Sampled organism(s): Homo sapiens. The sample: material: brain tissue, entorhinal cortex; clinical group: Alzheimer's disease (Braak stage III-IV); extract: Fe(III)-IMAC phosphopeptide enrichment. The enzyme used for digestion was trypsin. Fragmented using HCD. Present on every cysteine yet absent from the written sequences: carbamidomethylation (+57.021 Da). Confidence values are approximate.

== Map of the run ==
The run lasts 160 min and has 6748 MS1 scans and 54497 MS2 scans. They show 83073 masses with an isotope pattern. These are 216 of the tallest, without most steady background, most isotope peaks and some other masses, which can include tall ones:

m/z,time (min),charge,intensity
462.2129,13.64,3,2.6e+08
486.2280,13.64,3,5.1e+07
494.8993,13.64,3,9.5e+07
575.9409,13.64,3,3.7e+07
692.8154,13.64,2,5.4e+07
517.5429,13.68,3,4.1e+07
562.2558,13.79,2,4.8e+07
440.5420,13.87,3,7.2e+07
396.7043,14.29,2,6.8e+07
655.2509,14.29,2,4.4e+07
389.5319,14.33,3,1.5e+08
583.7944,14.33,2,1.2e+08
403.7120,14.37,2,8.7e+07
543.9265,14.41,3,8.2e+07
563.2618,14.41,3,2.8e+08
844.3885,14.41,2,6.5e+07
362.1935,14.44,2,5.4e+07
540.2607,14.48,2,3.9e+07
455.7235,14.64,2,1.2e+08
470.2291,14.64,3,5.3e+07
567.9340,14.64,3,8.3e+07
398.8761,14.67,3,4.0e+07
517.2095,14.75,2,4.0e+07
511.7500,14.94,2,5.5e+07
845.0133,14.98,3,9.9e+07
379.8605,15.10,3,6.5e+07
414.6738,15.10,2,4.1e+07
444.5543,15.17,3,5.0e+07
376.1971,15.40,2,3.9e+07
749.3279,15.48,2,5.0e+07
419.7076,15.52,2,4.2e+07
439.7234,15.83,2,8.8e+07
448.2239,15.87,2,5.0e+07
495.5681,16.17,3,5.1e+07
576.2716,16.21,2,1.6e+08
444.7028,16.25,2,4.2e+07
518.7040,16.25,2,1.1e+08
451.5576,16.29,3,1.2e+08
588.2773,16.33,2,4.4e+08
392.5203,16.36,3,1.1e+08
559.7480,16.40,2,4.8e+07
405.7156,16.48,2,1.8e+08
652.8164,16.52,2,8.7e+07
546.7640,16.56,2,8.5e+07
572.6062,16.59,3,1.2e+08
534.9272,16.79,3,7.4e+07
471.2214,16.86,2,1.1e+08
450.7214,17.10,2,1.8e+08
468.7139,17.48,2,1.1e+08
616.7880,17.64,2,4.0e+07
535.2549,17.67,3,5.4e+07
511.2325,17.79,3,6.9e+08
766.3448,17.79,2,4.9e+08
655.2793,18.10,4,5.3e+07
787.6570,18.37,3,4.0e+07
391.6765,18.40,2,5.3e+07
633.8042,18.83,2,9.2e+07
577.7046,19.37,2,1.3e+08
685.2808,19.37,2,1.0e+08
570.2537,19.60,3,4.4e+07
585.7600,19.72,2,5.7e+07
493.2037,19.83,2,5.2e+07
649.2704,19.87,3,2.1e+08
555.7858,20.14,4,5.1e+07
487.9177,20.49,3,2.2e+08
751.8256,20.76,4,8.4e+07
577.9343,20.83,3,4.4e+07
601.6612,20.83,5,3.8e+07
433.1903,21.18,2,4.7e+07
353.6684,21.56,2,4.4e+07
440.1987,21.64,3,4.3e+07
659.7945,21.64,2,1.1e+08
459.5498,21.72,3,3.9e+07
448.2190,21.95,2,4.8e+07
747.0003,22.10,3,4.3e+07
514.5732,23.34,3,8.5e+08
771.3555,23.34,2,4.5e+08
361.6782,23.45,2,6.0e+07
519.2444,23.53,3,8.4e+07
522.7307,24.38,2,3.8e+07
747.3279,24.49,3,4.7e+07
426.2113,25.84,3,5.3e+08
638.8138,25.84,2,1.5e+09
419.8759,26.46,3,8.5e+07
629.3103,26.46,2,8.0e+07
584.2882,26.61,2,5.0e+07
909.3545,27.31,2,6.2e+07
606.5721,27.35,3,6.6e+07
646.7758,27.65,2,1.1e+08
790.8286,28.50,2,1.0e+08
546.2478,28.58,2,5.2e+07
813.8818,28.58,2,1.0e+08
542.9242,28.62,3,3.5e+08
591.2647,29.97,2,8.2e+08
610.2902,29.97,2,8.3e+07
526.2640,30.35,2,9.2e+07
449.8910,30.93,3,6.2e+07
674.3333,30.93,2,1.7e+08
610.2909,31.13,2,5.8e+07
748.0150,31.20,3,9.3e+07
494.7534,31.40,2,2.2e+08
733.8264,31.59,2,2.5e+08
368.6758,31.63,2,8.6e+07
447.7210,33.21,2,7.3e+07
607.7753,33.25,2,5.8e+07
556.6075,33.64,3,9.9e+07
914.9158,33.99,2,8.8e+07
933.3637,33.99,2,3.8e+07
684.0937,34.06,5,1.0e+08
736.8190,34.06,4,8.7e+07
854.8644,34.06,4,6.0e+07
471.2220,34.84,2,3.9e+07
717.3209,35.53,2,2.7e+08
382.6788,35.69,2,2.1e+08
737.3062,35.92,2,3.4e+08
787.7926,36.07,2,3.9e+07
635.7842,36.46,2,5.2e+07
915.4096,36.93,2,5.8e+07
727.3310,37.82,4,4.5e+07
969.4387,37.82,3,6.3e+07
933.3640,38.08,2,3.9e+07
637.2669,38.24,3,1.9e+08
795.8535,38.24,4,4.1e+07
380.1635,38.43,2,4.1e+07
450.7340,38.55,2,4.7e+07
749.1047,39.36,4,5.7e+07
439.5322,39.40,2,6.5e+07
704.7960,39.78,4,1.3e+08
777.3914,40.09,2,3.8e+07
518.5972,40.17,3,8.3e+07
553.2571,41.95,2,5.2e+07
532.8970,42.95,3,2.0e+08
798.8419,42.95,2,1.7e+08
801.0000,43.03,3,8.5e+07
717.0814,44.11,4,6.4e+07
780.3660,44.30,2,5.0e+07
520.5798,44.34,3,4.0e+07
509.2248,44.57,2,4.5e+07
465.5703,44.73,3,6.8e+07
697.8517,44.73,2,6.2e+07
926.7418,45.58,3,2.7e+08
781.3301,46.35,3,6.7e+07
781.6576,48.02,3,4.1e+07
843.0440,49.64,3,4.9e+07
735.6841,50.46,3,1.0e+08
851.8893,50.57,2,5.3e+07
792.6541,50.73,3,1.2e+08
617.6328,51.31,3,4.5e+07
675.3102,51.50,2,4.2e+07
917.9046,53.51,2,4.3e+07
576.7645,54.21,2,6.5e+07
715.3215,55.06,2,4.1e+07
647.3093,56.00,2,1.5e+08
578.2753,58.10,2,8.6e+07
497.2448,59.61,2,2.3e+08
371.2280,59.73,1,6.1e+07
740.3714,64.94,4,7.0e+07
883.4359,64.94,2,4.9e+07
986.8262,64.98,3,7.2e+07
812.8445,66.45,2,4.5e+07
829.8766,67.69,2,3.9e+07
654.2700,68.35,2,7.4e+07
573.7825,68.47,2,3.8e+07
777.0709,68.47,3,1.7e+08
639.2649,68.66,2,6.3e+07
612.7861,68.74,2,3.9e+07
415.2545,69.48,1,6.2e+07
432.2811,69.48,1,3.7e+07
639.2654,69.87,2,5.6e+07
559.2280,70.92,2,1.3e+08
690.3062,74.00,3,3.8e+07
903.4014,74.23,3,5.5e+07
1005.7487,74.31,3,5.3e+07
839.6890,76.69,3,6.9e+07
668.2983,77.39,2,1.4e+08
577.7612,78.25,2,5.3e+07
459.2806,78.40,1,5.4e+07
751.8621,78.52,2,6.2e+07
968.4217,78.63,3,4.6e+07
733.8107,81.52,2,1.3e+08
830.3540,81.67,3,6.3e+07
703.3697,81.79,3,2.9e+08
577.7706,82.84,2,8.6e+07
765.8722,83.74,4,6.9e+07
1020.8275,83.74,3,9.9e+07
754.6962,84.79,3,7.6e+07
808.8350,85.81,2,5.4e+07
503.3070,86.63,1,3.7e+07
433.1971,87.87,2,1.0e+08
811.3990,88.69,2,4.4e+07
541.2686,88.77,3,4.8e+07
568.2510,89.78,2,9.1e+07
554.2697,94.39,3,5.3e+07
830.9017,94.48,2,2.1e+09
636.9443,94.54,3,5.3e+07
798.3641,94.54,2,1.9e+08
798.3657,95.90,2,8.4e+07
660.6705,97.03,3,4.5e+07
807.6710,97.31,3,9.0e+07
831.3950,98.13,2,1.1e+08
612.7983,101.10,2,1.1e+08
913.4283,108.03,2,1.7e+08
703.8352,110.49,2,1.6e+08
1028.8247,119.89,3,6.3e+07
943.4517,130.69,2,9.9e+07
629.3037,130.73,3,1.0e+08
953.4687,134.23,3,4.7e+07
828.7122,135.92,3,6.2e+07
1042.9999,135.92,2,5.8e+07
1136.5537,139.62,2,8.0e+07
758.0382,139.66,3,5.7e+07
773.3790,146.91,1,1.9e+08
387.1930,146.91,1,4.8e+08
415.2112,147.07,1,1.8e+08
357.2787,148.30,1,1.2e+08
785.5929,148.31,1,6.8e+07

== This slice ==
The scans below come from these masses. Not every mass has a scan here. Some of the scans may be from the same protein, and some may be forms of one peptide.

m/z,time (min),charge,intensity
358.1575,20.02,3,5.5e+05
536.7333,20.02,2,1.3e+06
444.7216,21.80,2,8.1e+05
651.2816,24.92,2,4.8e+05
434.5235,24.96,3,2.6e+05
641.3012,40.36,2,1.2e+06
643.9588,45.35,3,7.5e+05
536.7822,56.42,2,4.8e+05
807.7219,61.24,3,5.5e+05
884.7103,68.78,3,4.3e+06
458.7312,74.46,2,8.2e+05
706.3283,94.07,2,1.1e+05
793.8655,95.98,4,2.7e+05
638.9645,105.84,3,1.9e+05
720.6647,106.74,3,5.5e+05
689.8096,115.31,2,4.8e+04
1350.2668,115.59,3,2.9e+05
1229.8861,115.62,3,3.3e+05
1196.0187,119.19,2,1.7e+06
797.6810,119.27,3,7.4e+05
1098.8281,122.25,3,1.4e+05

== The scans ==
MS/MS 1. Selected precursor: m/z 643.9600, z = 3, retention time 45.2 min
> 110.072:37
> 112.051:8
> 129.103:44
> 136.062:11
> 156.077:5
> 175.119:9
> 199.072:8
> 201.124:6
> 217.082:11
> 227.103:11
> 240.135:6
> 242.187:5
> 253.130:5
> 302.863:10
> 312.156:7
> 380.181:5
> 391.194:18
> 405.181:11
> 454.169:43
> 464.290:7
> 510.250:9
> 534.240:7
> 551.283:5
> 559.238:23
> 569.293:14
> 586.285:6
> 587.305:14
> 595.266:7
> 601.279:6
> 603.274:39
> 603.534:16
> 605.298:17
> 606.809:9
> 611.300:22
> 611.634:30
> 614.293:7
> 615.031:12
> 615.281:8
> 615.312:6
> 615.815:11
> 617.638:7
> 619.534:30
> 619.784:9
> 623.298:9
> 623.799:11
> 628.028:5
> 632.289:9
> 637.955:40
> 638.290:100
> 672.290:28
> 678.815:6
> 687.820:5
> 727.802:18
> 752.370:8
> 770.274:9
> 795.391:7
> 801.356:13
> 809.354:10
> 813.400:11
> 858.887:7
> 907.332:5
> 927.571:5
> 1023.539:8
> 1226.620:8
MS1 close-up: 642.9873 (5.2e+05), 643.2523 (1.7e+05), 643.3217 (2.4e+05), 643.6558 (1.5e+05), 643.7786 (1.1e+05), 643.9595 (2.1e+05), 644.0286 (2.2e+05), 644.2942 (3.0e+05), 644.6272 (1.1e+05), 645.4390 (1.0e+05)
Putative IDs: {"ESLKEPEPLHS[+79.9663]PDSER": "near certain"}
What each peak is: imm H 110.072, y1 175.119, b2-18 199.072, internal SL 201.124, b2 217.082, internal EP 227.103, internal LK 242.187, b3-18 312.156, y3 391.194, y7-98(2+) 405.181, y7(2+) 454.169, y9-98(2+) 510.250, y13(3+) 534.240, y9(2+) 559.238, b5-18 569.293, b5 587.305, y5 603.274, precursor-98(3+) 611.300, precursor-98(3+)+i 611.634, b11-98(2+) 615.312, y11-98(2+) 623.298, y11-98(2+)+i 623.799, precursor-18(3+) 637.955, precursor-17(3+) 638.290, y11(2+) 672.290, y12-98(2+) 687.820, y12-18(2+) 727.802, y6 770.274, b7-18 795.391, y7-98 809.354, b7 813.400, y7 907.332, b9 1023.539

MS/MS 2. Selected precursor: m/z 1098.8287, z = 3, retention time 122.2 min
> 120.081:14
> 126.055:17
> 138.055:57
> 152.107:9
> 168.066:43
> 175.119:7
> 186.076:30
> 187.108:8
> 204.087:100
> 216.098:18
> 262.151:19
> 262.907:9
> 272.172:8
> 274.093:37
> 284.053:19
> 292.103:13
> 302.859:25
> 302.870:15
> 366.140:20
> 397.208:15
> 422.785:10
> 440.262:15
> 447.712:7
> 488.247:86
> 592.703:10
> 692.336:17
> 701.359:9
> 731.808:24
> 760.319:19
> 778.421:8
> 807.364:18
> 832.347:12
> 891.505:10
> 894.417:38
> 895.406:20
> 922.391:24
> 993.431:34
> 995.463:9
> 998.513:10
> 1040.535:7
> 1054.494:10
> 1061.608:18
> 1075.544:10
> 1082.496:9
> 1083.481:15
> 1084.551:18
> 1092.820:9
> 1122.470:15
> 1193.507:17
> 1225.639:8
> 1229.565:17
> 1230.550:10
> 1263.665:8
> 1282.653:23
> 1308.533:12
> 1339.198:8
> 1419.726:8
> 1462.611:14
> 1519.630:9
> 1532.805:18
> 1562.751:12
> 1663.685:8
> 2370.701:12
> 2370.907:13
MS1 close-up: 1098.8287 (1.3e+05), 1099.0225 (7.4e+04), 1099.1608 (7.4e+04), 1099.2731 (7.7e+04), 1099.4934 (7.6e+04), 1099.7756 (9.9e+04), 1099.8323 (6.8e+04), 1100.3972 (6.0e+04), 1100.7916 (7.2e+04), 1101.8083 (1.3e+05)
Putative IDs: {"SQLQALHIGLDSS[+79.9663]SIGSGPGDAEADDGFPESR as its M+1 isotope": "likely", "SQLQALHIGLDSSS[+79.9663]IGSGPGDAEADDGFPESR as its M+1 isotope": "long shot", "SQLQALHIGLDS[+79.9663]SSIGSGPGDAEADDGFPESR as its M+1 isotope": "long shot"}
What each peak is, taking the likeliest candidate: imm F 120.081, y1 175.119, b2 216.098, y2 262.151, y4 488.247, y6 692.336, y14(2+) 731.808, y15(2+) 760.319, b7 778.421, y7 807.364, y17(2+) 832.347, b8 891.505, y8 922.391, y9 993.431, b10 1061.608, precursor-17(3+) 1092.820, y10 1122.470, y11 1193.507, b12 1263.665, y12 1308.533, b14-98 1419.726, y14 1462.611, y15 1519.630, b15-98 1532.805, y17 1663.685

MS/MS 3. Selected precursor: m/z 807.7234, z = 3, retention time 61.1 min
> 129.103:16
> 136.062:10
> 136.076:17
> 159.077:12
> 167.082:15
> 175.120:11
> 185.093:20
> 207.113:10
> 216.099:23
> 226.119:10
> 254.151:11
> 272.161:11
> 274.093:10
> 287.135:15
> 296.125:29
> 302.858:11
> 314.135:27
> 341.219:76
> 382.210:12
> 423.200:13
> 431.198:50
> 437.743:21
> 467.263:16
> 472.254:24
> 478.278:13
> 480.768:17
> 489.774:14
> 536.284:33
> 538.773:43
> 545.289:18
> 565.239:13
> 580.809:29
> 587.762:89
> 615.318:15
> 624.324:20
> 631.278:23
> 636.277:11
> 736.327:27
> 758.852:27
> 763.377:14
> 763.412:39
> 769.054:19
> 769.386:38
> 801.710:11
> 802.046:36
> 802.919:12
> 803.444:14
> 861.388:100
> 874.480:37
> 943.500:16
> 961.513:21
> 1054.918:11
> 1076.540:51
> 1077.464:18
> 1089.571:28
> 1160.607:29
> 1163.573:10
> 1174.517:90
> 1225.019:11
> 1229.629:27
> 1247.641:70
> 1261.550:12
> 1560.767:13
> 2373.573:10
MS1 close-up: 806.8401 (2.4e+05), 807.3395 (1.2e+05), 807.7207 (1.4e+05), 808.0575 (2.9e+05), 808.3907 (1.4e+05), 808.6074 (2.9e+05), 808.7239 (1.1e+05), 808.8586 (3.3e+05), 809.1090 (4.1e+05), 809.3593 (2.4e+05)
Putative IDs: {"LVQHPDLASQASPSEPQAGS[+79.9663]PPK": "near certain"}
What each peak is: y1-18 129.103, internal AS 159.077, internal SP-18 167.082, internal SP 185.093, internal SQ 216.099, internal PQ 226.119, internal LAS-18 254.151, internal LAS 272.161, internal ASQ 287.135, internal PSE-18 296.125, internal PSE 314.135, b3 341.219, y8-98(2+) 382.210, y8(2+) 431.198, b8(2+) 437.743, y5-98 467.263, b9-18(2+) 472.254, b4 478.278, b10-18(2+) 536.284, y11-98(2+) 538.773, b10(2+) 545.289, y5 565.239, b11(2+) 580.809, y11(2+) 587.762, b12-18(2+) 615.318, b12(2+) 624.324, y12(2+) 631.278, y6 636.277, y8-98 763.412, precursor-18(3+) 801.710, precursor-17(3+) 802.046, b7 803.444, y8 861.388, b8 874.480, b9-18 943.500, b9 961.513, y11-98 1076.540, y10 1077.464, b10 1089.571, b11 1160.607, y12-98 1163.573, y11 1174.517, b12-18 1229.629, b12 1247.641, y12 1261.550, b15 1560.767

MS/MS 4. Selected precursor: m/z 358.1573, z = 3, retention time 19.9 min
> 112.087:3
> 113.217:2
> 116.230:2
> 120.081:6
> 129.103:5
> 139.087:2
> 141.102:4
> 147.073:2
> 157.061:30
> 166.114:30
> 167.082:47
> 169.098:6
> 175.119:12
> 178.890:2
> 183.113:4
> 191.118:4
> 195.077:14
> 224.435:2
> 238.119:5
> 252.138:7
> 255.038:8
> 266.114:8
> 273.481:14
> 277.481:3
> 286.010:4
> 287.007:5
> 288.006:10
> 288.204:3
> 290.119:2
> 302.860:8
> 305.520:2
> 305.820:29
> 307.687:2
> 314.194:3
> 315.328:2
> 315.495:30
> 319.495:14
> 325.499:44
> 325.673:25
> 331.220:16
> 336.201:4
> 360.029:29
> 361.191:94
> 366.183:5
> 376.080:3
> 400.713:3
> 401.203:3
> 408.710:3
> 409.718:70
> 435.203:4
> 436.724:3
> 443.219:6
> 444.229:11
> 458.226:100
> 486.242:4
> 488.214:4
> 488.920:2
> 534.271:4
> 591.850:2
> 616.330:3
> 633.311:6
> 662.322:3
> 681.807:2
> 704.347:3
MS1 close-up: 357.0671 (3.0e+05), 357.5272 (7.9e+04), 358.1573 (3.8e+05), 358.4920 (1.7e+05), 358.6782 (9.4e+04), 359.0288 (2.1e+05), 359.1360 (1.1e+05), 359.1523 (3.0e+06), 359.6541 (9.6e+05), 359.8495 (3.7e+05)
Putative IDs: {"SS[+79.9663]PAFGDRR": "very likely", "S[+79.9663]SPAFGDRR": "long shot"}
What each peak is, taking the likeliest candidate: imm R-17 112.087, imm F 120.081, internal PA-28 141.102, b2-98 157.061, y2(2+) 166.114, internal PA 169.098, y1 175.119, y4(2+) 252.138, b2 255.038, y7(3+) 273.481, y2-17 314.194, precursor-98(3+) 325.499, y5(2+) 325.673, y2 331.220, y6(2+) 361.191, y7-18(2+) 400.713, y7-17(2+) 401.203, y7(2+) 409.718, y8-98(2+) 444.229, y4-17 486.242, internal PAFGD 488.214, y5-17 633.311, y6-17 704.347

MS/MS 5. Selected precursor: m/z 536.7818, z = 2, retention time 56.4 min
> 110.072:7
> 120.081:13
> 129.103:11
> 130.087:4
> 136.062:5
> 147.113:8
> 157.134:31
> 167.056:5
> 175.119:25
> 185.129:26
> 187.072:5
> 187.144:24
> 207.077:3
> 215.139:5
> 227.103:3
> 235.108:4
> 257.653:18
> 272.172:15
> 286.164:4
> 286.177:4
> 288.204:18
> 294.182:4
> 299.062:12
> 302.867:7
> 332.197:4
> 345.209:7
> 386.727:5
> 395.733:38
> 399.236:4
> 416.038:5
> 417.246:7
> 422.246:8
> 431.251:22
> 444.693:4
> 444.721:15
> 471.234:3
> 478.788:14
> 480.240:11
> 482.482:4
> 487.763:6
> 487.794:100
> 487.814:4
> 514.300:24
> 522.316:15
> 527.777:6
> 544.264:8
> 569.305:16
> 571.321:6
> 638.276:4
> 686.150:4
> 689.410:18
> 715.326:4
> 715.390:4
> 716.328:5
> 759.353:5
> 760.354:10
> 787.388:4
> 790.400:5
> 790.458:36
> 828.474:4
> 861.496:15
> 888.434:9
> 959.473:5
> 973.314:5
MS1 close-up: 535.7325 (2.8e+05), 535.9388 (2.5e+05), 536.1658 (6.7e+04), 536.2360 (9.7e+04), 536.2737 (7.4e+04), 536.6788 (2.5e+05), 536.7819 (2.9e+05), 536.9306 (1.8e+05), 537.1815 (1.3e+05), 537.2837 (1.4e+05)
Putative IDs: {"IATGS[+79.9663]FLKR": "near certain"}
What each peak is: imm F 120.081, a2 157.134, y1 175.119, b2 185.129, b3 286.177, y6-98(2+) 345.209, y7-98(2+) 395.733, y8-98(2+) 431.251, y7(2+) 444.721, y8-18(2+) 471.234, y8(2+) 480.240, precursor-98(2+) 487.794, precursor-18(2+) 527.777, y6-98 689.410, y6 787.388, y7-98 790.458, y8-98 861.496, y7 888.434, y8 959.473

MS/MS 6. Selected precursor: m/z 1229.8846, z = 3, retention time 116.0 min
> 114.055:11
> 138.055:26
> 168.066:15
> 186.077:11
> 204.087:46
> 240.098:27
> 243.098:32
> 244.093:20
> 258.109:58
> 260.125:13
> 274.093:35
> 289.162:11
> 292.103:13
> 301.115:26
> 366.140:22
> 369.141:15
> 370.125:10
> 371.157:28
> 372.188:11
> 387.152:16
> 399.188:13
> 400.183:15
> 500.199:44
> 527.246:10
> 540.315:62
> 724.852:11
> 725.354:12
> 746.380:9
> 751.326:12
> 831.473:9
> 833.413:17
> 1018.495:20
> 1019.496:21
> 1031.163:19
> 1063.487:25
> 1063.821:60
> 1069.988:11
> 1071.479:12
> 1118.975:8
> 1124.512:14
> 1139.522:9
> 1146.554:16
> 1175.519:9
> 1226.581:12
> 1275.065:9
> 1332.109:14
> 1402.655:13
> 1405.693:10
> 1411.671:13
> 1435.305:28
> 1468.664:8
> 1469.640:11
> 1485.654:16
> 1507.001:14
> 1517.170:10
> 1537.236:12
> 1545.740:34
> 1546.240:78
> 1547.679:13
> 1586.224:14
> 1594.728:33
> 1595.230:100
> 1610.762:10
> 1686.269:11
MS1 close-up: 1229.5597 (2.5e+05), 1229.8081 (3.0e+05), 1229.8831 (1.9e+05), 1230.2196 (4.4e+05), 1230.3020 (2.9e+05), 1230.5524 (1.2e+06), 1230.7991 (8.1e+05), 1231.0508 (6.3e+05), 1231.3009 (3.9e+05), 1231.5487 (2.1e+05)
Putative IDs: {"YGVPTTSTPYEGPTEEPFSSGGGGSVQGQSSEQLNR": "toss-up"}
What each peak is: y2 289.162, y6 746.380, y7 833.413, y9 1018.495, y9+i 1019.496, y10 1146.554

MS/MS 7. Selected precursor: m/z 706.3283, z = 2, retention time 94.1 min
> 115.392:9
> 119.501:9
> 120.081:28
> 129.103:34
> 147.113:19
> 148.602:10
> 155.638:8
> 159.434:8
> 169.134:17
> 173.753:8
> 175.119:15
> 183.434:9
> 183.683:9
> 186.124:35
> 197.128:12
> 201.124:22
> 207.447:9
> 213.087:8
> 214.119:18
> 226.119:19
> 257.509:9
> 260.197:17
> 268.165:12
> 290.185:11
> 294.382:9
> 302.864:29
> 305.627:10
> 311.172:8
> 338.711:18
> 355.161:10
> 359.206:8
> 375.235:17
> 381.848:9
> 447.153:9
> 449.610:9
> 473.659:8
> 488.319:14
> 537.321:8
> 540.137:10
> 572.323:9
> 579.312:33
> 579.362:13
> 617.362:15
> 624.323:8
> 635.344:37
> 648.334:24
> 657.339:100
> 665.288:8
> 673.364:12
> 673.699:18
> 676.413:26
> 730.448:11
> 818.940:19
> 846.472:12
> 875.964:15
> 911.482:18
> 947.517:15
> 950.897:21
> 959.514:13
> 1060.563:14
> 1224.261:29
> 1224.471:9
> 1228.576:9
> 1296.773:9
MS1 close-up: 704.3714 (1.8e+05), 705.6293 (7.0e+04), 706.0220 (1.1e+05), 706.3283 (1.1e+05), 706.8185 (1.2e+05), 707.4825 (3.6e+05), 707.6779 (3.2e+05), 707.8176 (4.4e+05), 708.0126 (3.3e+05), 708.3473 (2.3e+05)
Putative IDs: {"SS[+79.9663]PTDNLELSLR": "likely", "S[+79.9663]SPTDNLELSLR": "long shot"}
What each peak is, taking the likeliest candidate: y1 175.119, b4-98 355.161, y3 375.235, y4 488.319, y10(2+) 579.312, y5 617.362, precursor-98(2+) 657.339, y6 730.448, y8 959.514, y9 1060.563

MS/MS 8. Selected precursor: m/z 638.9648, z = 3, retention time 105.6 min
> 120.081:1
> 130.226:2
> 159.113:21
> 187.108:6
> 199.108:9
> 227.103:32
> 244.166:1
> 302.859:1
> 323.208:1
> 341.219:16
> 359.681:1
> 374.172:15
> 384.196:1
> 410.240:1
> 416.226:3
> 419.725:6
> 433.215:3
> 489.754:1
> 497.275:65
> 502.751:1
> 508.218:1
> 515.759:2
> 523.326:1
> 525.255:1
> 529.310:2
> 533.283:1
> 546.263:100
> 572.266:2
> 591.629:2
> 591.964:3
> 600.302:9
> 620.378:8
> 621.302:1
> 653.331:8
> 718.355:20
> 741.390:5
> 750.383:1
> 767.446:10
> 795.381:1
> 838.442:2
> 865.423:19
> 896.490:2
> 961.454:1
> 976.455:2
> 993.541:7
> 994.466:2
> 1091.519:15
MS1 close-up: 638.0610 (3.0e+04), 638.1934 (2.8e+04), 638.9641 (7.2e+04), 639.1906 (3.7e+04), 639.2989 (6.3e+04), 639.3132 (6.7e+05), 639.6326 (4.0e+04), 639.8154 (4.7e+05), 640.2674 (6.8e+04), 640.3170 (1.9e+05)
Putative IDs: {"SDLGHWVTT[+79.9663]PPDIPGSR": "toss-up", "SDLGHWVT[+79.9663]TPPDIPGSR": "long shot"}
What each peak is, taking the likeliest candidate: y4 416.226, y8(2+) 419.725, y5 529.310, y7 741.390, b7 795.381, y8 838.442

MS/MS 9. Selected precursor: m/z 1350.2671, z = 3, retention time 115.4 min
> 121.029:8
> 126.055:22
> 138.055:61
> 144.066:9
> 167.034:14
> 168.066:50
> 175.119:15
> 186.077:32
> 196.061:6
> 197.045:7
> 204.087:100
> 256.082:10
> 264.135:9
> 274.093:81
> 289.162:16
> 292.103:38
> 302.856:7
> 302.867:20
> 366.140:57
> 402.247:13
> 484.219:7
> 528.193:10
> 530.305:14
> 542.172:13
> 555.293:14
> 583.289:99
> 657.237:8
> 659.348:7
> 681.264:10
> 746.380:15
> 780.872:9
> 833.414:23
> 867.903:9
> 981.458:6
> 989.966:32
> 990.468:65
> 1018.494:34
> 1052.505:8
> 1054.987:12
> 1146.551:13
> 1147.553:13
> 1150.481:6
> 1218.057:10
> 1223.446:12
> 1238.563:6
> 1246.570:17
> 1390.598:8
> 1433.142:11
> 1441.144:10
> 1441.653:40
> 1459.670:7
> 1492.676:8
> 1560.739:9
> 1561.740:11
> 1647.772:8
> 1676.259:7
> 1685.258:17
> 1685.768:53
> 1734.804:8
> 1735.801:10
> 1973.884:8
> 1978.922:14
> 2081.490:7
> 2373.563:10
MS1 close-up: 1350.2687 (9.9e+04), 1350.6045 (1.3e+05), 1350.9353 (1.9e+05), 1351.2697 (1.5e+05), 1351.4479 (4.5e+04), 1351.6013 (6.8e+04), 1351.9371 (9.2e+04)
Putative IDs: {"S[+79.9663]PPYGVPTTSTPYEGPTEEPFSSGGGGSVQGQSSEQLNR": "near certain"}
What each peak is: y1 175.119, b3-98 264.135, y2 289.162, y3 402.247, b5-98 484.219, y4 530.305, b6-98 583.289, y5 659.348, b6 681.264, y6 746.380, y16(2+) 780.872, y7 833.414, y18(2+) 867.903, y20-17(2+) 981.458, y20(2+) 989.966, y20(2+)+i 990.468, y9 1018.494, y10 1146.551, y10+i 1147.553, b11-18 1150.481, y24(2+) 1218.057, y25(2+) 1246.570, y28(2+) 1441.144, b14-98 1459.670, y16 1560.739, y16+i 1561.740, y17 1647.772, y33-17(2+) 1676.259, y18 1734.804, y18+i 1735.801, y20 1978.922

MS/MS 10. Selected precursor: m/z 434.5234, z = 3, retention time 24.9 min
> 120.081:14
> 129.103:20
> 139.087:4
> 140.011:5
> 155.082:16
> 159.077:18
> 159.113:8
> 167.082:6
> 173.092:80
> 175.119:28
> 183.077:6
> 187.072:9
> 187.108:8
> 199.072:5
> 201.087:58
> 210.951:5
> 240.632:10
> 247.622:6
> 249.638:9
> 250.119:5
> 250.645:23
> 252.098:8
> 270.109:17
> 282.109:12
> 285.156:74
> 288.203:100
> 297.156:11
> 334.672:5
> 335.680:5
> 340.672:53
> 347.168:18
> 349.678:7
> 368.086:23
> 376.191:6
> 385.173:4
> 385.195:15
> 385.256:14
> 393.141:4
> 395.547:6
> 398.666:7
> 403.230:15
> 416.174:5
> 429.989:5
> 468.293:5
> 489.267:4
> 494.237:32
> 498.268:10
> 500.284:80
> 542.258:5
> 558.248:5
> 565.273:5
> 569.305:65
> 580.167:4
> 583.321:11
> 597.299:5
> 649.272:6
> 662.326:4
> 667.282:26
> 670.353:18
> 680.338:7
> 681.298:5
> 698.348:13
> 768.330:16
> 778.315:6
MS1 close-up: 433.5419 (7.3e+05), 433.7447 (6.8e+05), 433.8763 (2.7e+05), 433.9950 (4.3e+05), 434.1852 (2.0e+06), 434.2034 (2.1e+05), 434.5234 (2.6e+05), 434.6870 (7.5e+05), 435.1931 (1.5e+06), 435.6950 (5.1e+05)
Putative IDs: {"DAAKSS[+79.9663]PAFGDR": "likely", "DAAKS[+79.9663]SPAFGDR": "long shot"}
What each peak is, taking the likeliest candidate: imm F 120.081, a2 159.077, y1 175.119, b2 187.072, y4(2+) 247.622, y3 347.168, y4 494.237, b6-98 542.258, y10(2+) 558.248, y5 565.273, y6 662.326

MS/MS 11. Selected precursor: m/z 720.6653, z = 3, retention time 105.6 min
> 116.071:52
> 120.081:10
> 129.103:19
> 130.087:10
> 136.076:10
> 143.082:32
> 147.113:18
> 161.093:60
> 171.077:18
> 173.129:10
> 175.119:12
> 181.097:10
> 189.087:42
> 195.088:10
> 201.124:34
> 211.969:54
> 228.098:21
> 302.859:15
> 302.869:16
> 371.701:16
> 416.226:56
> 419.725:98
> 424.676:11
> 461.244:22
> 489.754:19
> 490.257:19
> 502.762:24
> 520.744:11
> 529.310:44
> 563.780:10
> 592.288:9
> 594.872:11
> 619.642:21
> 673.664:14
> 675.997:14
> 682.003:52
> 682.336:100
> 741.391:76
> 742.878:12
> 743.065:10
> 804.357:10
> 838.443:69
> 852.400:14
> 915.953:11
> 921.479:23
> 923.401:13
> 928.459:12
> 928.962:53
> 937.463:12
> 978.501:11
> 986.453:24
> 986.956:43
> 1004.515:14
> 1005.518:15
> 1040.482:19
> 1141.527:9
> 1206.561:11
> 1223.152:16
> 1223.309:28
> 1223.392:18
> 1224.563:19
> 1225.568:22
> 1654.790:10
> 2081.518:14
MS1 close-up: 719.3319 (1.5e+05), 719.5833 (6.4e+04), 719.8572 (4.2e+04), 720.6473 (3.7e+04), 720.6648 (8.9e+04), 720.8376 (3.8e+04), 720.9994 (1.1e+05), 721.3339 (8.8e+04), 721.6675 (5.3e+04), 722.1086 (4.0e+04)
Putative IDs: {"STGSDLGHWVTT[+79.9663]PPDIPGSR": "very likely"}
What each peak is: a2 161.093, b2-18 171.077, internal VT-28 173.129, y1 175.119, b2 189.087, internal GH 195.088, internal VT 201.124, b3-18 228.098, y4 416.226, y8(2+) 419.725, y9-98(2+) 461.244, b10(2+) 520.744, y5 529.310, y7 741.391, y8 838.443, y9-98 921.479, b9-18 923.401, y18-98(2+) 937.463, y18(2+) 986.453, y18(2+)+i 986.956, b10 1040.482, b11 1141.527, b12-98 1224.563, b12-98+i 1225.568

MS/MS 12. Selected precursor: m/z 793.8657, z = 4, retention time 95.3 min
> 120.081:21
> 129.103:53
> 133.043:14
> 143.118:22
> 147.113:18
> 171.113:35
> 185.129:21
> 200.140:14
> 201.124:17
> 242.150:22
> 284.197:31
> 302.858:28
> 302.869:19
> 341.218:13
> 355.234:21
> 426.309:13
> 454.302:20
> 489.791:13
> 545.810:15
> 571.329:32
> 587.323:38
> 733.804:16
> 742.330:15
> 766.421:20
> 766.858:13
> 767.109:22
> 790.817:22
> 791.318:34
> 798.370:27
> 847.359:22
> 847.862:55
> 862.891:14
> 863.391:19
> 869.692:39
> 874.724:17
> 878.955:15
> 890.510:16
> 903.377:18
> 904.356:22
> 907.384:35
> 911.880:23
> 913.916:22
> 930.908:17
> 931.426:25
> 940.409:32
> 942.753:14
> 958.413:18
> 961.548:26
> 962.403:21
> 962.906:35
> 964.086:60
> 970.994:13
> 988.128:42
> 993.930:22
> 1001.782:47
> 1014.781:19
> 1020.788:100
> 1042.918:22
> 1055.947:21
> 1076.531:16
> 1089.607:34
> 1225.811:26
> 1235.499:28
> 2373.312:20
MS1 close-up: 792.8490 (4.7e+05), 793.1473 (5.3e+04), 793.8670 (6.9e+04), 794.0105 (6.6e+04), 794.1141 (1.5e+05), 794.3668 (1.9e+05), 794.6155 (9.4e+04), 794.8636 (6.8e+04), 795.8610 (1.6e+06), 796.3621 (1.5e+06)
Putative IDs: {"LGLAVIHGEAQCTELDMDDGRHS[+79.9663]PPM[+15.9949]VK": "likely", "LGLAVIHGEAQCTELDM[+15.9949]DDGRHS[+79.9663]PPMVK": "long shot"}
What each peak is, taking the likeliest candidate: y1-18 129.103, imm C(cam) 133.043, a2 143.118, y1 147.113, b2 171.113, internal GLA 242.150, b3 284.197, internal GLAV 341.218, b4 355.234, a5 426.309, b5 454.302, y5 587.323, y13(2+) 790.817, y13(2+)+i 791.318, y14-98(2+) 798.370, y14(2+) 847.359, y15-98(2+) 862.891, y15-98(2+)+i 863.391, b9 890.510, y15(2+) 911.880, b10 961.548, y16(2+) 962.403, y16(2+)+i 962.906, b11 1089.607

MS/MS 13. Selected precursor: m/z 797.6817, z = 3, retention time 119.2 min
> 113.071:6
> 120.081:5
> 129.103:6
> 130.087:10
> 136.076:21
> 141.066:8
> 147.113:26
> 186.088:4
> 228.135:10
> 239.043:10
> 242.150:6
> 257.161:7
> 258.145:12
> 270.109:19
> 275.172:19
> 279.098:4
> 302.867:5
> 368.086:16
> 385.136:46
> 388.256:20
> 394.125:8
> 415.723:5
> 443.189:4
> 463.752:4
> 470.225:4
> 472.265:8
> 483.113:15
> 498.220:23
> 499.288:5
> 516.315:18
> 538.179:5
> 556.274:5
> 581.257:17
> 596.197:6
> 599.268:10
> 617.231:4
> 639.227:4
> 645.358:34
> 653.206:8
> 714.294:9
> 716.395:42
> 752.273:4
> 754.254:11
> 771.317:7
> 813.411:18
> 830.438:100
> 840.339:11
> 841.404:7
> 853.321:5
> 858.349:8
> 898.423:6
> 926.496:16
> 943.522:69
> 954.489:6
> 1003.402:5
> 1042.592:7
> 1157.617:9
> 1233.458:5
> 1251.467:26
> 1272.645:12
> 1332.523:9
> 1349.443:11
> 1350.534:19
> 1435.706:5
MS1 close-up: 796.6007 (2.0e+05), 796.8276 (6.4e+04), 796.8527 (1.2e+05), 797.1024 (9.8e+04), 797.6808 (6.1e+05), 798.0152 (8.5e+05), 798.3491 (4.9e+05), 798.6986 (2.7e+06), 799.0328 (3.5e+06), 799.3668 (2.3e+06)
Putative IDs: {"S[+79.9663]AEDLTDGSYDDVLNAEQLQK": "near certain"}
What each peak is: y1-18 129.103, y1-17 130.087, imm Y 136.076, b2-98 141.066, y1 147.113, internal NA 186.088, internal LN 228.135, b2 239.043, internal QL 242.150, y2-18 257.161, y2-17 258.145, b3-98 270.109, y2 275.172, internal YD 279.098, b3 368.086, b4-98 385.136, y3 388.256, internal YDD 394.125, y7(2+) 415.723, internal NAEQ 443.189, y8-17(2+) 463.752, y8(2+) 472.265, b4 483.113, b5-98 498.220, y4-17 499.288, y4 516.315, b5 596.197, b6-98 599.268, y5 645.358, b7-98 714.294, y6 716.395, b8-98 771.317, y7-17 813.411, y7 830.438, b9-98 858.349, y16(2+) 898.423, y8-17 926.496, y8 943.522, y9 1042.592, y10 1157.617, b12-98 1251.467, y11 1272.645, b12 1349.443, b13-98 1350.534, y12 1435.706

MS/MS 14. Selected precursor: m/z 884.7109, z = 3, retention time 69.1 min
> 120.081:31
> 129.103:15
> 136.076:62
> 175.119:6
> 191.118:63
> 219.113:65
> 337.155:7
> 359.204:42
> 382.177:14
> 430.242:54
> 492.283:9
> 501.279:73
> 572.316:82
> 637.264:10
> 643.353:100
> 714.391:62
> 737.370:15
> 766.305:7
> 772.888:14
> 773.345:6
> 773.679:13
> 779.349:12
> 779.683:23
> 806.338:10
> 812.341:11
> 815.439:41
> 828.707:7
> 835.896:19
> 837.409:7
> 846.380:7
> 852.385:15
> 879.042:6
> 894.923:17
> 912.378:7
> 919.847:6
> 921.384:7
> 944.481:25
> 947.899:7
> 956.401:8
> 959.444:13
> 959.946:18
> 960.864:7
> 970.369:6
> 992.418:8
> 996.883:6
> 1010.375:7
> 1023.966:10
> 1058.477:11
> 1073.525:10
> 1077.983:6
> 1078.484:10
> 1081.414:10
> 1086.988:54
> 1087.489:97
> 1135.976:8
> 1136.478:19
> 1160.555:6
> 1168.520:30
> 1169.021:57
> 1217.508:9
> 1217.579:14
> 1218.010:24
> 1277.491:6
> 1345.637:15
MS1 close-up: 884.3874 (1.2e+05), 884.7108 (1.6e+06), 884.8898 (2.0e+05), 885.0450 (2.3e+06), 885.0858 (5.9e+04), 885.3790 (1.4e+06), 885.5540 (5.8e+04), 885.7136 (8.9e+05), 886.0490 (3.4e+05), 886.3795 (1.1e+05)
Putative IDs: {"AFYGS[+79.9663]EEDEAKGAGSEETAAAAAPSR": "near certain"}
What each peak is: imm F 120.081, imm Y 136.076, y1 175.119, a2 191.118, b2 219.113, y3 359.204, b3 382.177, y4 430.242, y5 501.279, y6 572.316, b6-98 637.264, y7 643.353, y8 714.391, y16(2+) 737.370, b7-98 766.305, y17(2+) 772.888, y9 815.439, y18(2+) 837.409, precursor-17(3+) 879.042, y19(2+) 894.923, y10 944.481, b19-98(2+) 956.401, y20(2+) 959.444, y20(2+)+i 959.946, b18-18(2+) 960.864, b19-17(2+) 996.883, b9-98 1010.375, y21(2+) 1023.966, y22-98(2+) 1058.477, y11 1073.525, b10-98 1081.414, y23-98(2+) 1086.988, y23-98(2+)+i 1087.489, y23(2+) 1135.976, y23(2+)+i 1136.478, y12 1160.555, y24-98(2+) 1168.520, y24-98(2+)+i 1169.021, y24(2+) 1217.508, y13 1217.579, y24(2+)+i 1218.010, y15 1345.637

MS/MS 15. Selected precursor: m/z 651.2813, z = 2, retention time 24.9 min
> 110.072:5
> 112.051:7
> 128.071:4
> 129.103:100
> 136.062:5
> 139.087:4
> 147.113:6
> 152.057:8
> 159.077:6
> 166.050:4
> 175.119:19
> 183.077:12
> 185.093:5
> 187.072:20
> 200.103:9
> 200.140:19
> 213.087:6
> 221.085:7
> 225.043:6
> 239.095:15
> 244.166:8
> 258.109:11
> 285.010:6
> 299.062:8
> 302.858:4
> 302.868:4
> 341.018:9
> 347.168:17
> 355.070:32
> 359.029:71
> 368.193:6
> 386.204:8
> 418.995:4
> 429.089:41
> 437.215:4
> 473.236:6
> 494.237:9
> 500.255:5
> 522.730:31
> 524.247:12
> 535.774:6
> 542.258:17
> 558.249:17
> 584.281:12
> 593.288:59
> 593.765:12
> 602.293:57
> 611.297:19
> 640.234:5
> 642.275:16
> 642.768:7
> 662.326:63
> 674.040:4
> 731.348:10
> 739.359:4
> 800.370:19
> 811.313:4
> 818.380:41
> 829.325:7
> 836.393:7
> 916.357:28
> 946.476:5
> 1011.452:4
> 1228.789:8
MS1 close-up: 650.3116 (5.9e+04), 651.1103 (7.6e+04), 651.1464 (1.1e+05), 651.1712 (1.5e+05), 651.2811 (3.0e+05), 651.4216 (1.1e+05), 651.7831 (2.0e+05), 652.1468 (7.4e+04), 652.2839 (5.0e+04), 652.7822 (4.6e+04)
Putative IDs: {"DAAKSS[+79.9663]PAFGDR": "near certain"}
What each peak is: a2 159.077, y1 175.119, b2 187.072, internal AK 200.140, b3 258.109, y3 347.168, b4-18 368.193, b4 386.204, b5 473.236, y4 494.237, y9(2+) 522.730, b6-98 542.258, y10(2+) 558.249, y11(2+) 593.765, precursor-98(2+) 602.293, b6 640.234, precursor-18(2+) 642.275, precursor-17(2+) 642.768, y6 662.326, y7-98 731.348, y7-18 811.313, y8-98 818.380, y7 829.325, y8 916.357, y9-98 946.476

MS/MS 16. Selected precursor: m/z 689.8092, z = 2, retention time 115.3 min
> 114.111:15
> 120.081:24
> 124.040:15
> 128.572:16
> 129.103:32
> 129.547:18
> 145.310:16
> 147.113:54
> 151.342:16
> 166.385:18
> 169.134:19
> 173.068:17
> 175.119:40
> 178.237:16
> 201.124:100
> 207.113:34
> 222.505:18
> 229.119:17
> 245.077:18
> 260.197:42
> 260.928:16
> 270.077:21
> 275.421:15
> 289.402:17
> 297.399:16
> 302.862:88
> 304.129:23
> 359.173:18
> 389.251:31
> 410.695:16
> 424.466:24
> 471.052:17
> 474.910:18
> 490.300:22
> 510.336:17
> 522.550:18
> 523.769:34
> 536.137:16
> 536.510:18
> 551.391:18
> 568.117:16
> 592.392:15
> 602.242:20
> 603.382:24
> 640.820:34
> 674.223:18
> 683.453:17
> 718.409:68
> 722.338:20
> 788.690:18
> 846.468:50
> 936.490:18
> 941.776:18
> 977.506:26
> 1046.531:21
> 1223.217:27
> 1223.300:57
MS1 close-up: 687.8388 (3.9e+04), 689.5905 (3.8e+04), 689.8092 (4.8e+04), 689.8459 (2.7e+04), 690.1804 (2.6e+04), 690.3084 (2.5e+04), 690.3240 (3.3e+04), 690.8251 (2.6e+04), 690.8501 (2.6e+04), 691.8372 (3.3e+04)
Putative IDs: {"SFS[+79.9663]MQDLTTIR": "near certain"}
What each peak is: imm F 120.081, y1 175.119, a2 207.113, b3-98 304.129, y3 389.251, y4 490.300, y9-98(2+) 523.769, y5 603.382, precursor-98(2+) 640.820, y6 718.409, y7 846.468, y8 977.506, y9-98 1046.531

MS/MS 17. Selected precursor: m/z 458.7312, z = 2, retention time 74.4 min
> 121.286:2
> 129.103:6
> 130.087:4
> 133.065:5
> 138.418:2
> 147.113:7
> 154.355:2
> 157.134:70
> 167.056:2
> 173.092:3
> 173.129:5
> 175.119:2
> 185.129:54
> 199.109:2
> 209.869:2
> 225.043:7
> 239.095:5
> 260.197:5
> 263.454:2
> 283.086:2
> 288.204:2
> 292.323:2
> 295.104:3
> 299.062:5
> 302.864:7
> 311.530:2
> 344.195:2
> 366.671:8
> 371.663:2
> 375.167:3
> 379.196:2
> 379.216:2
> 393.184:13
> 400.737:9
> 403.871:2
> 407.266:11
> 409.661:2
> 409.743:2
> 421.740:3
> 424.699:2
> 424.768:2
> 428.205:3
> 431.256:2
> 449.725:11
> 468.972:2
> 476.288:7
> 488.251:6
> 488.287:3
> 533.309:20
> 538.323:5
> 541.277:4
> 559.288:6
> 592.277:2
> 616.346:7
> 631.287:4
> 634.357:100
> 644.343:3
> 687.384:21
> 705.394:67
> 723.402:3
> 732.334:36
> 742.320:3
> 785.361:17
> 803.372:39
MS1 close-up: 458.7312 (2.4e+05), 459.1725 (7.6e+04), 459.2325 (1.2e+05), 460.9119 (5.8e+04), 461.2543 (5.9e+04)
Against scan 5, this peptide measures about 156.10 Da lighter. Recurring here: scan 5's b2. Moved by the same mass, divided by the ion's charge: scan 5's y6 to 631.287 (y5 here), y7 to 732.334 (y6 here), y7(2+) to 366.671 (y6(2+) here), y8 to 803.372 (y7 here).
Putative IDs: {"IATGS[+79.9663]FLK": "near certain"}
What each peak is: y1-18 129.103, y1-17 130.087, y1 147.113, a2 157.134, internal AT 173.092, b2 185.129, y2 260.197, y6(2+) 366.671, y7-18(2+) 393.184, y3 407.266, precursor-98(2+) 409.743, precursor-18(2+) 449.725, y4-98 476.288, y5-98 533.309, b6-98 559.288, y5 631.287, y6-98 634.357, y7-98 705.394, y6 732.334, y7-18 785.361, y7 803.372

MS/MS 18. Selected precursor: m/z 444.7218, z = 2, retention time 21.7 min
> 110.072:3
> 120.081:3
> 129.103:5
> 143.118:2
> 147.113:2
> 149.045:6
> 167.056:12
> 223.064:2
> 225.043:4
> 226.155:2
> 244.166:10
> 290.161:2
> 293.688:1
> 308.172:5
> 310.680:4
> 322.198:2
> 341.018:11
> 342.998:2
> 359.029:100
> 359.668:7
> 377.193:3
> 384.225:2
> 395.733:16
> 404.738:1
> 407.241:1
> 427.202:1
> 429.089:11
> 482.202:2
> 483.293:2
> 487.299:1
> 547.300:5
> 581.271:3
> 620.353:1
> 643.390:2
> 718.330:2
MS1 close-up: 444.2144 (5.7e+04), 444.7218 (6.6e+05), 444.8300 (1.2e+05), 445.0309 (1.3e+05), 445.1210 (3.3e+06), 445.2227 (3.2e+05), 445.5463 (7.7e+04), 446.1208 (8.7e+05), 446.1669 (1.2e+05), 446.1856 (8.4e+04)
Putative IDs: {"GLHVGT[+79.9663]PK": "near certain"}
What each peak is: imm H 110.072, y1-18 129.103, a2 143.118, y1 147.113, y2-18 226.155, y2 244.166, b3-18 290.161, b3 308.172, y6-98(2+) 310.680, y6(2+) 359.668, y4-98 384.225, precursor-98(2+) 395.733, b4 407.241, y4 482.202, y5-98 483.293, b6-98 547.300, y5 581.271, y6-98 620.353, y6 718.330

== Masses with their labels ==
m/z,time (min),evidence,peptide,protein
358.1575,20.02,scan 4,SS[+79.9663]PAFGDRR (site uncertain),ALAD
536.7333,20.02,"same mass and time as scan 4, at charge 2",SS[+79.9663]PAFGDRR (site uncertain),ALAD
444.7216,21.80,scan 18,GLHVGT[+79.9663]PK,AP3B2
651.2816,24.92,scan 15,DAAKSS[+79.9663]PAFGDR,ALAD
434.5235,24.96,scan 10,DAAKSS[+79.9663]PAFGDR (site uncertain),ALAD
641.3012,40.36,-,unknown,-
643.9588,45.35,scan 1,ESLKEPEPLHS[+79.9663]PDSER,RALGAPA1
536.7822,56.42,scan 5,IATGS[+79.9663]FLKR,PAICS
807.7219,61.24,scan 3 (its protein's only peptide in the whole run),LVQHPDLASQASPSEPQAGS[+79.9663]PPK,ANKRD35 (rests on one peptide)
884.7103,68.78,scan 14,AFYGS[+79.9663]EEDEAKGAGSEETAAAAAPSR,AP3B2
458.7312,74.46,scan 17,IATGS[+79.9663]FLK,PAICS
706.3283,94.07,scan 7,SS[+79.9663]PTDNLELSLR (site uncertain),GIT1
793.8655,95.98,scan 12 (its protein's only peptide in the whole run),LGLAVIHGEAQCTELDMDDGRHS[+79.9663]PPM[+15.9949]VK (site uncertain),PRPSAP1 (rests on one peptide)
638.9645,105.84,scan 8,SDLGHWVTT[+79.9663]PPDIPGSR (site uncertain),SLC25A46
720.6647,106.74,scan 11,STGSDLGHWVTT[+79.9663]PPDIPGSR,SLC25A46
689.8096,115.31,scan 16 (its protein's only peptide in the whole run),SFS[+79.9663]MQDLTTIR,REEP1 (rests on one peptide)
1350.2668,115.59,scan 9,S[+79.9663]PPYGVPTTSTPYEGPTEEPFSSGGGGSVQGQSSEQLNR,SLC25A46
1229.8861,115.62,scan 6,YGVPTTSTPYEGPTEEPFSSGGGGSVQGQSSEQLNR (uncertain),"SLC25A46, if the peptide is right"
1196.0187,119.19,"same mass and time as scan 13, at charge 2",S[+79.9663]AEDLTDGSYDDVLNAEQLQK,ARMC10 (or a close relative)
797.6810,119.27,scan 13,S[+79.9663]AEDLTDGSYDDVLNAEQLQK,ARMC10 (or a close relative)
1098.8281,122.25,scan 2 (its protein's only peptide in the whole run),SQLQALHIGLDSS[+79.9663]SIGSGPGDAEADDGFPESR as its M+1 isotope (site uncertain),ROCK2 (rests on one peptide)

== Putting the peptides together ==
- Scans 4, 10 and 15: 2 peptides of Delta-aminolevulinic acid dehydratase (ALAD, P13716). These scans cover residues 210-222 of its 330 residues.
- Scans 5 and 17: 2 peptides of Bifunctional phosphoribosylaminoimidazole carboxylase/phosphoribosylaminoimidazole succinocarboxamide synthetase (PAICS, P22234). These scans cover residues 103-111 of its 425 residues.
- Scans 8, 9 and 11: 3 peptides of Mitochondrial outer membrane protein SLC25A46 (SLC25A46, Q96AG3). These scans cover residues 34-53 and 61-99 of its 418 residues. Scan 6 may belong here too.
- Scans 14 and 18: 2 peptides of AP-3 complex subunit beta-2 (AP3B2, Q13367). These scans cover residues 268-293 and 905-912 of its 1082 residues.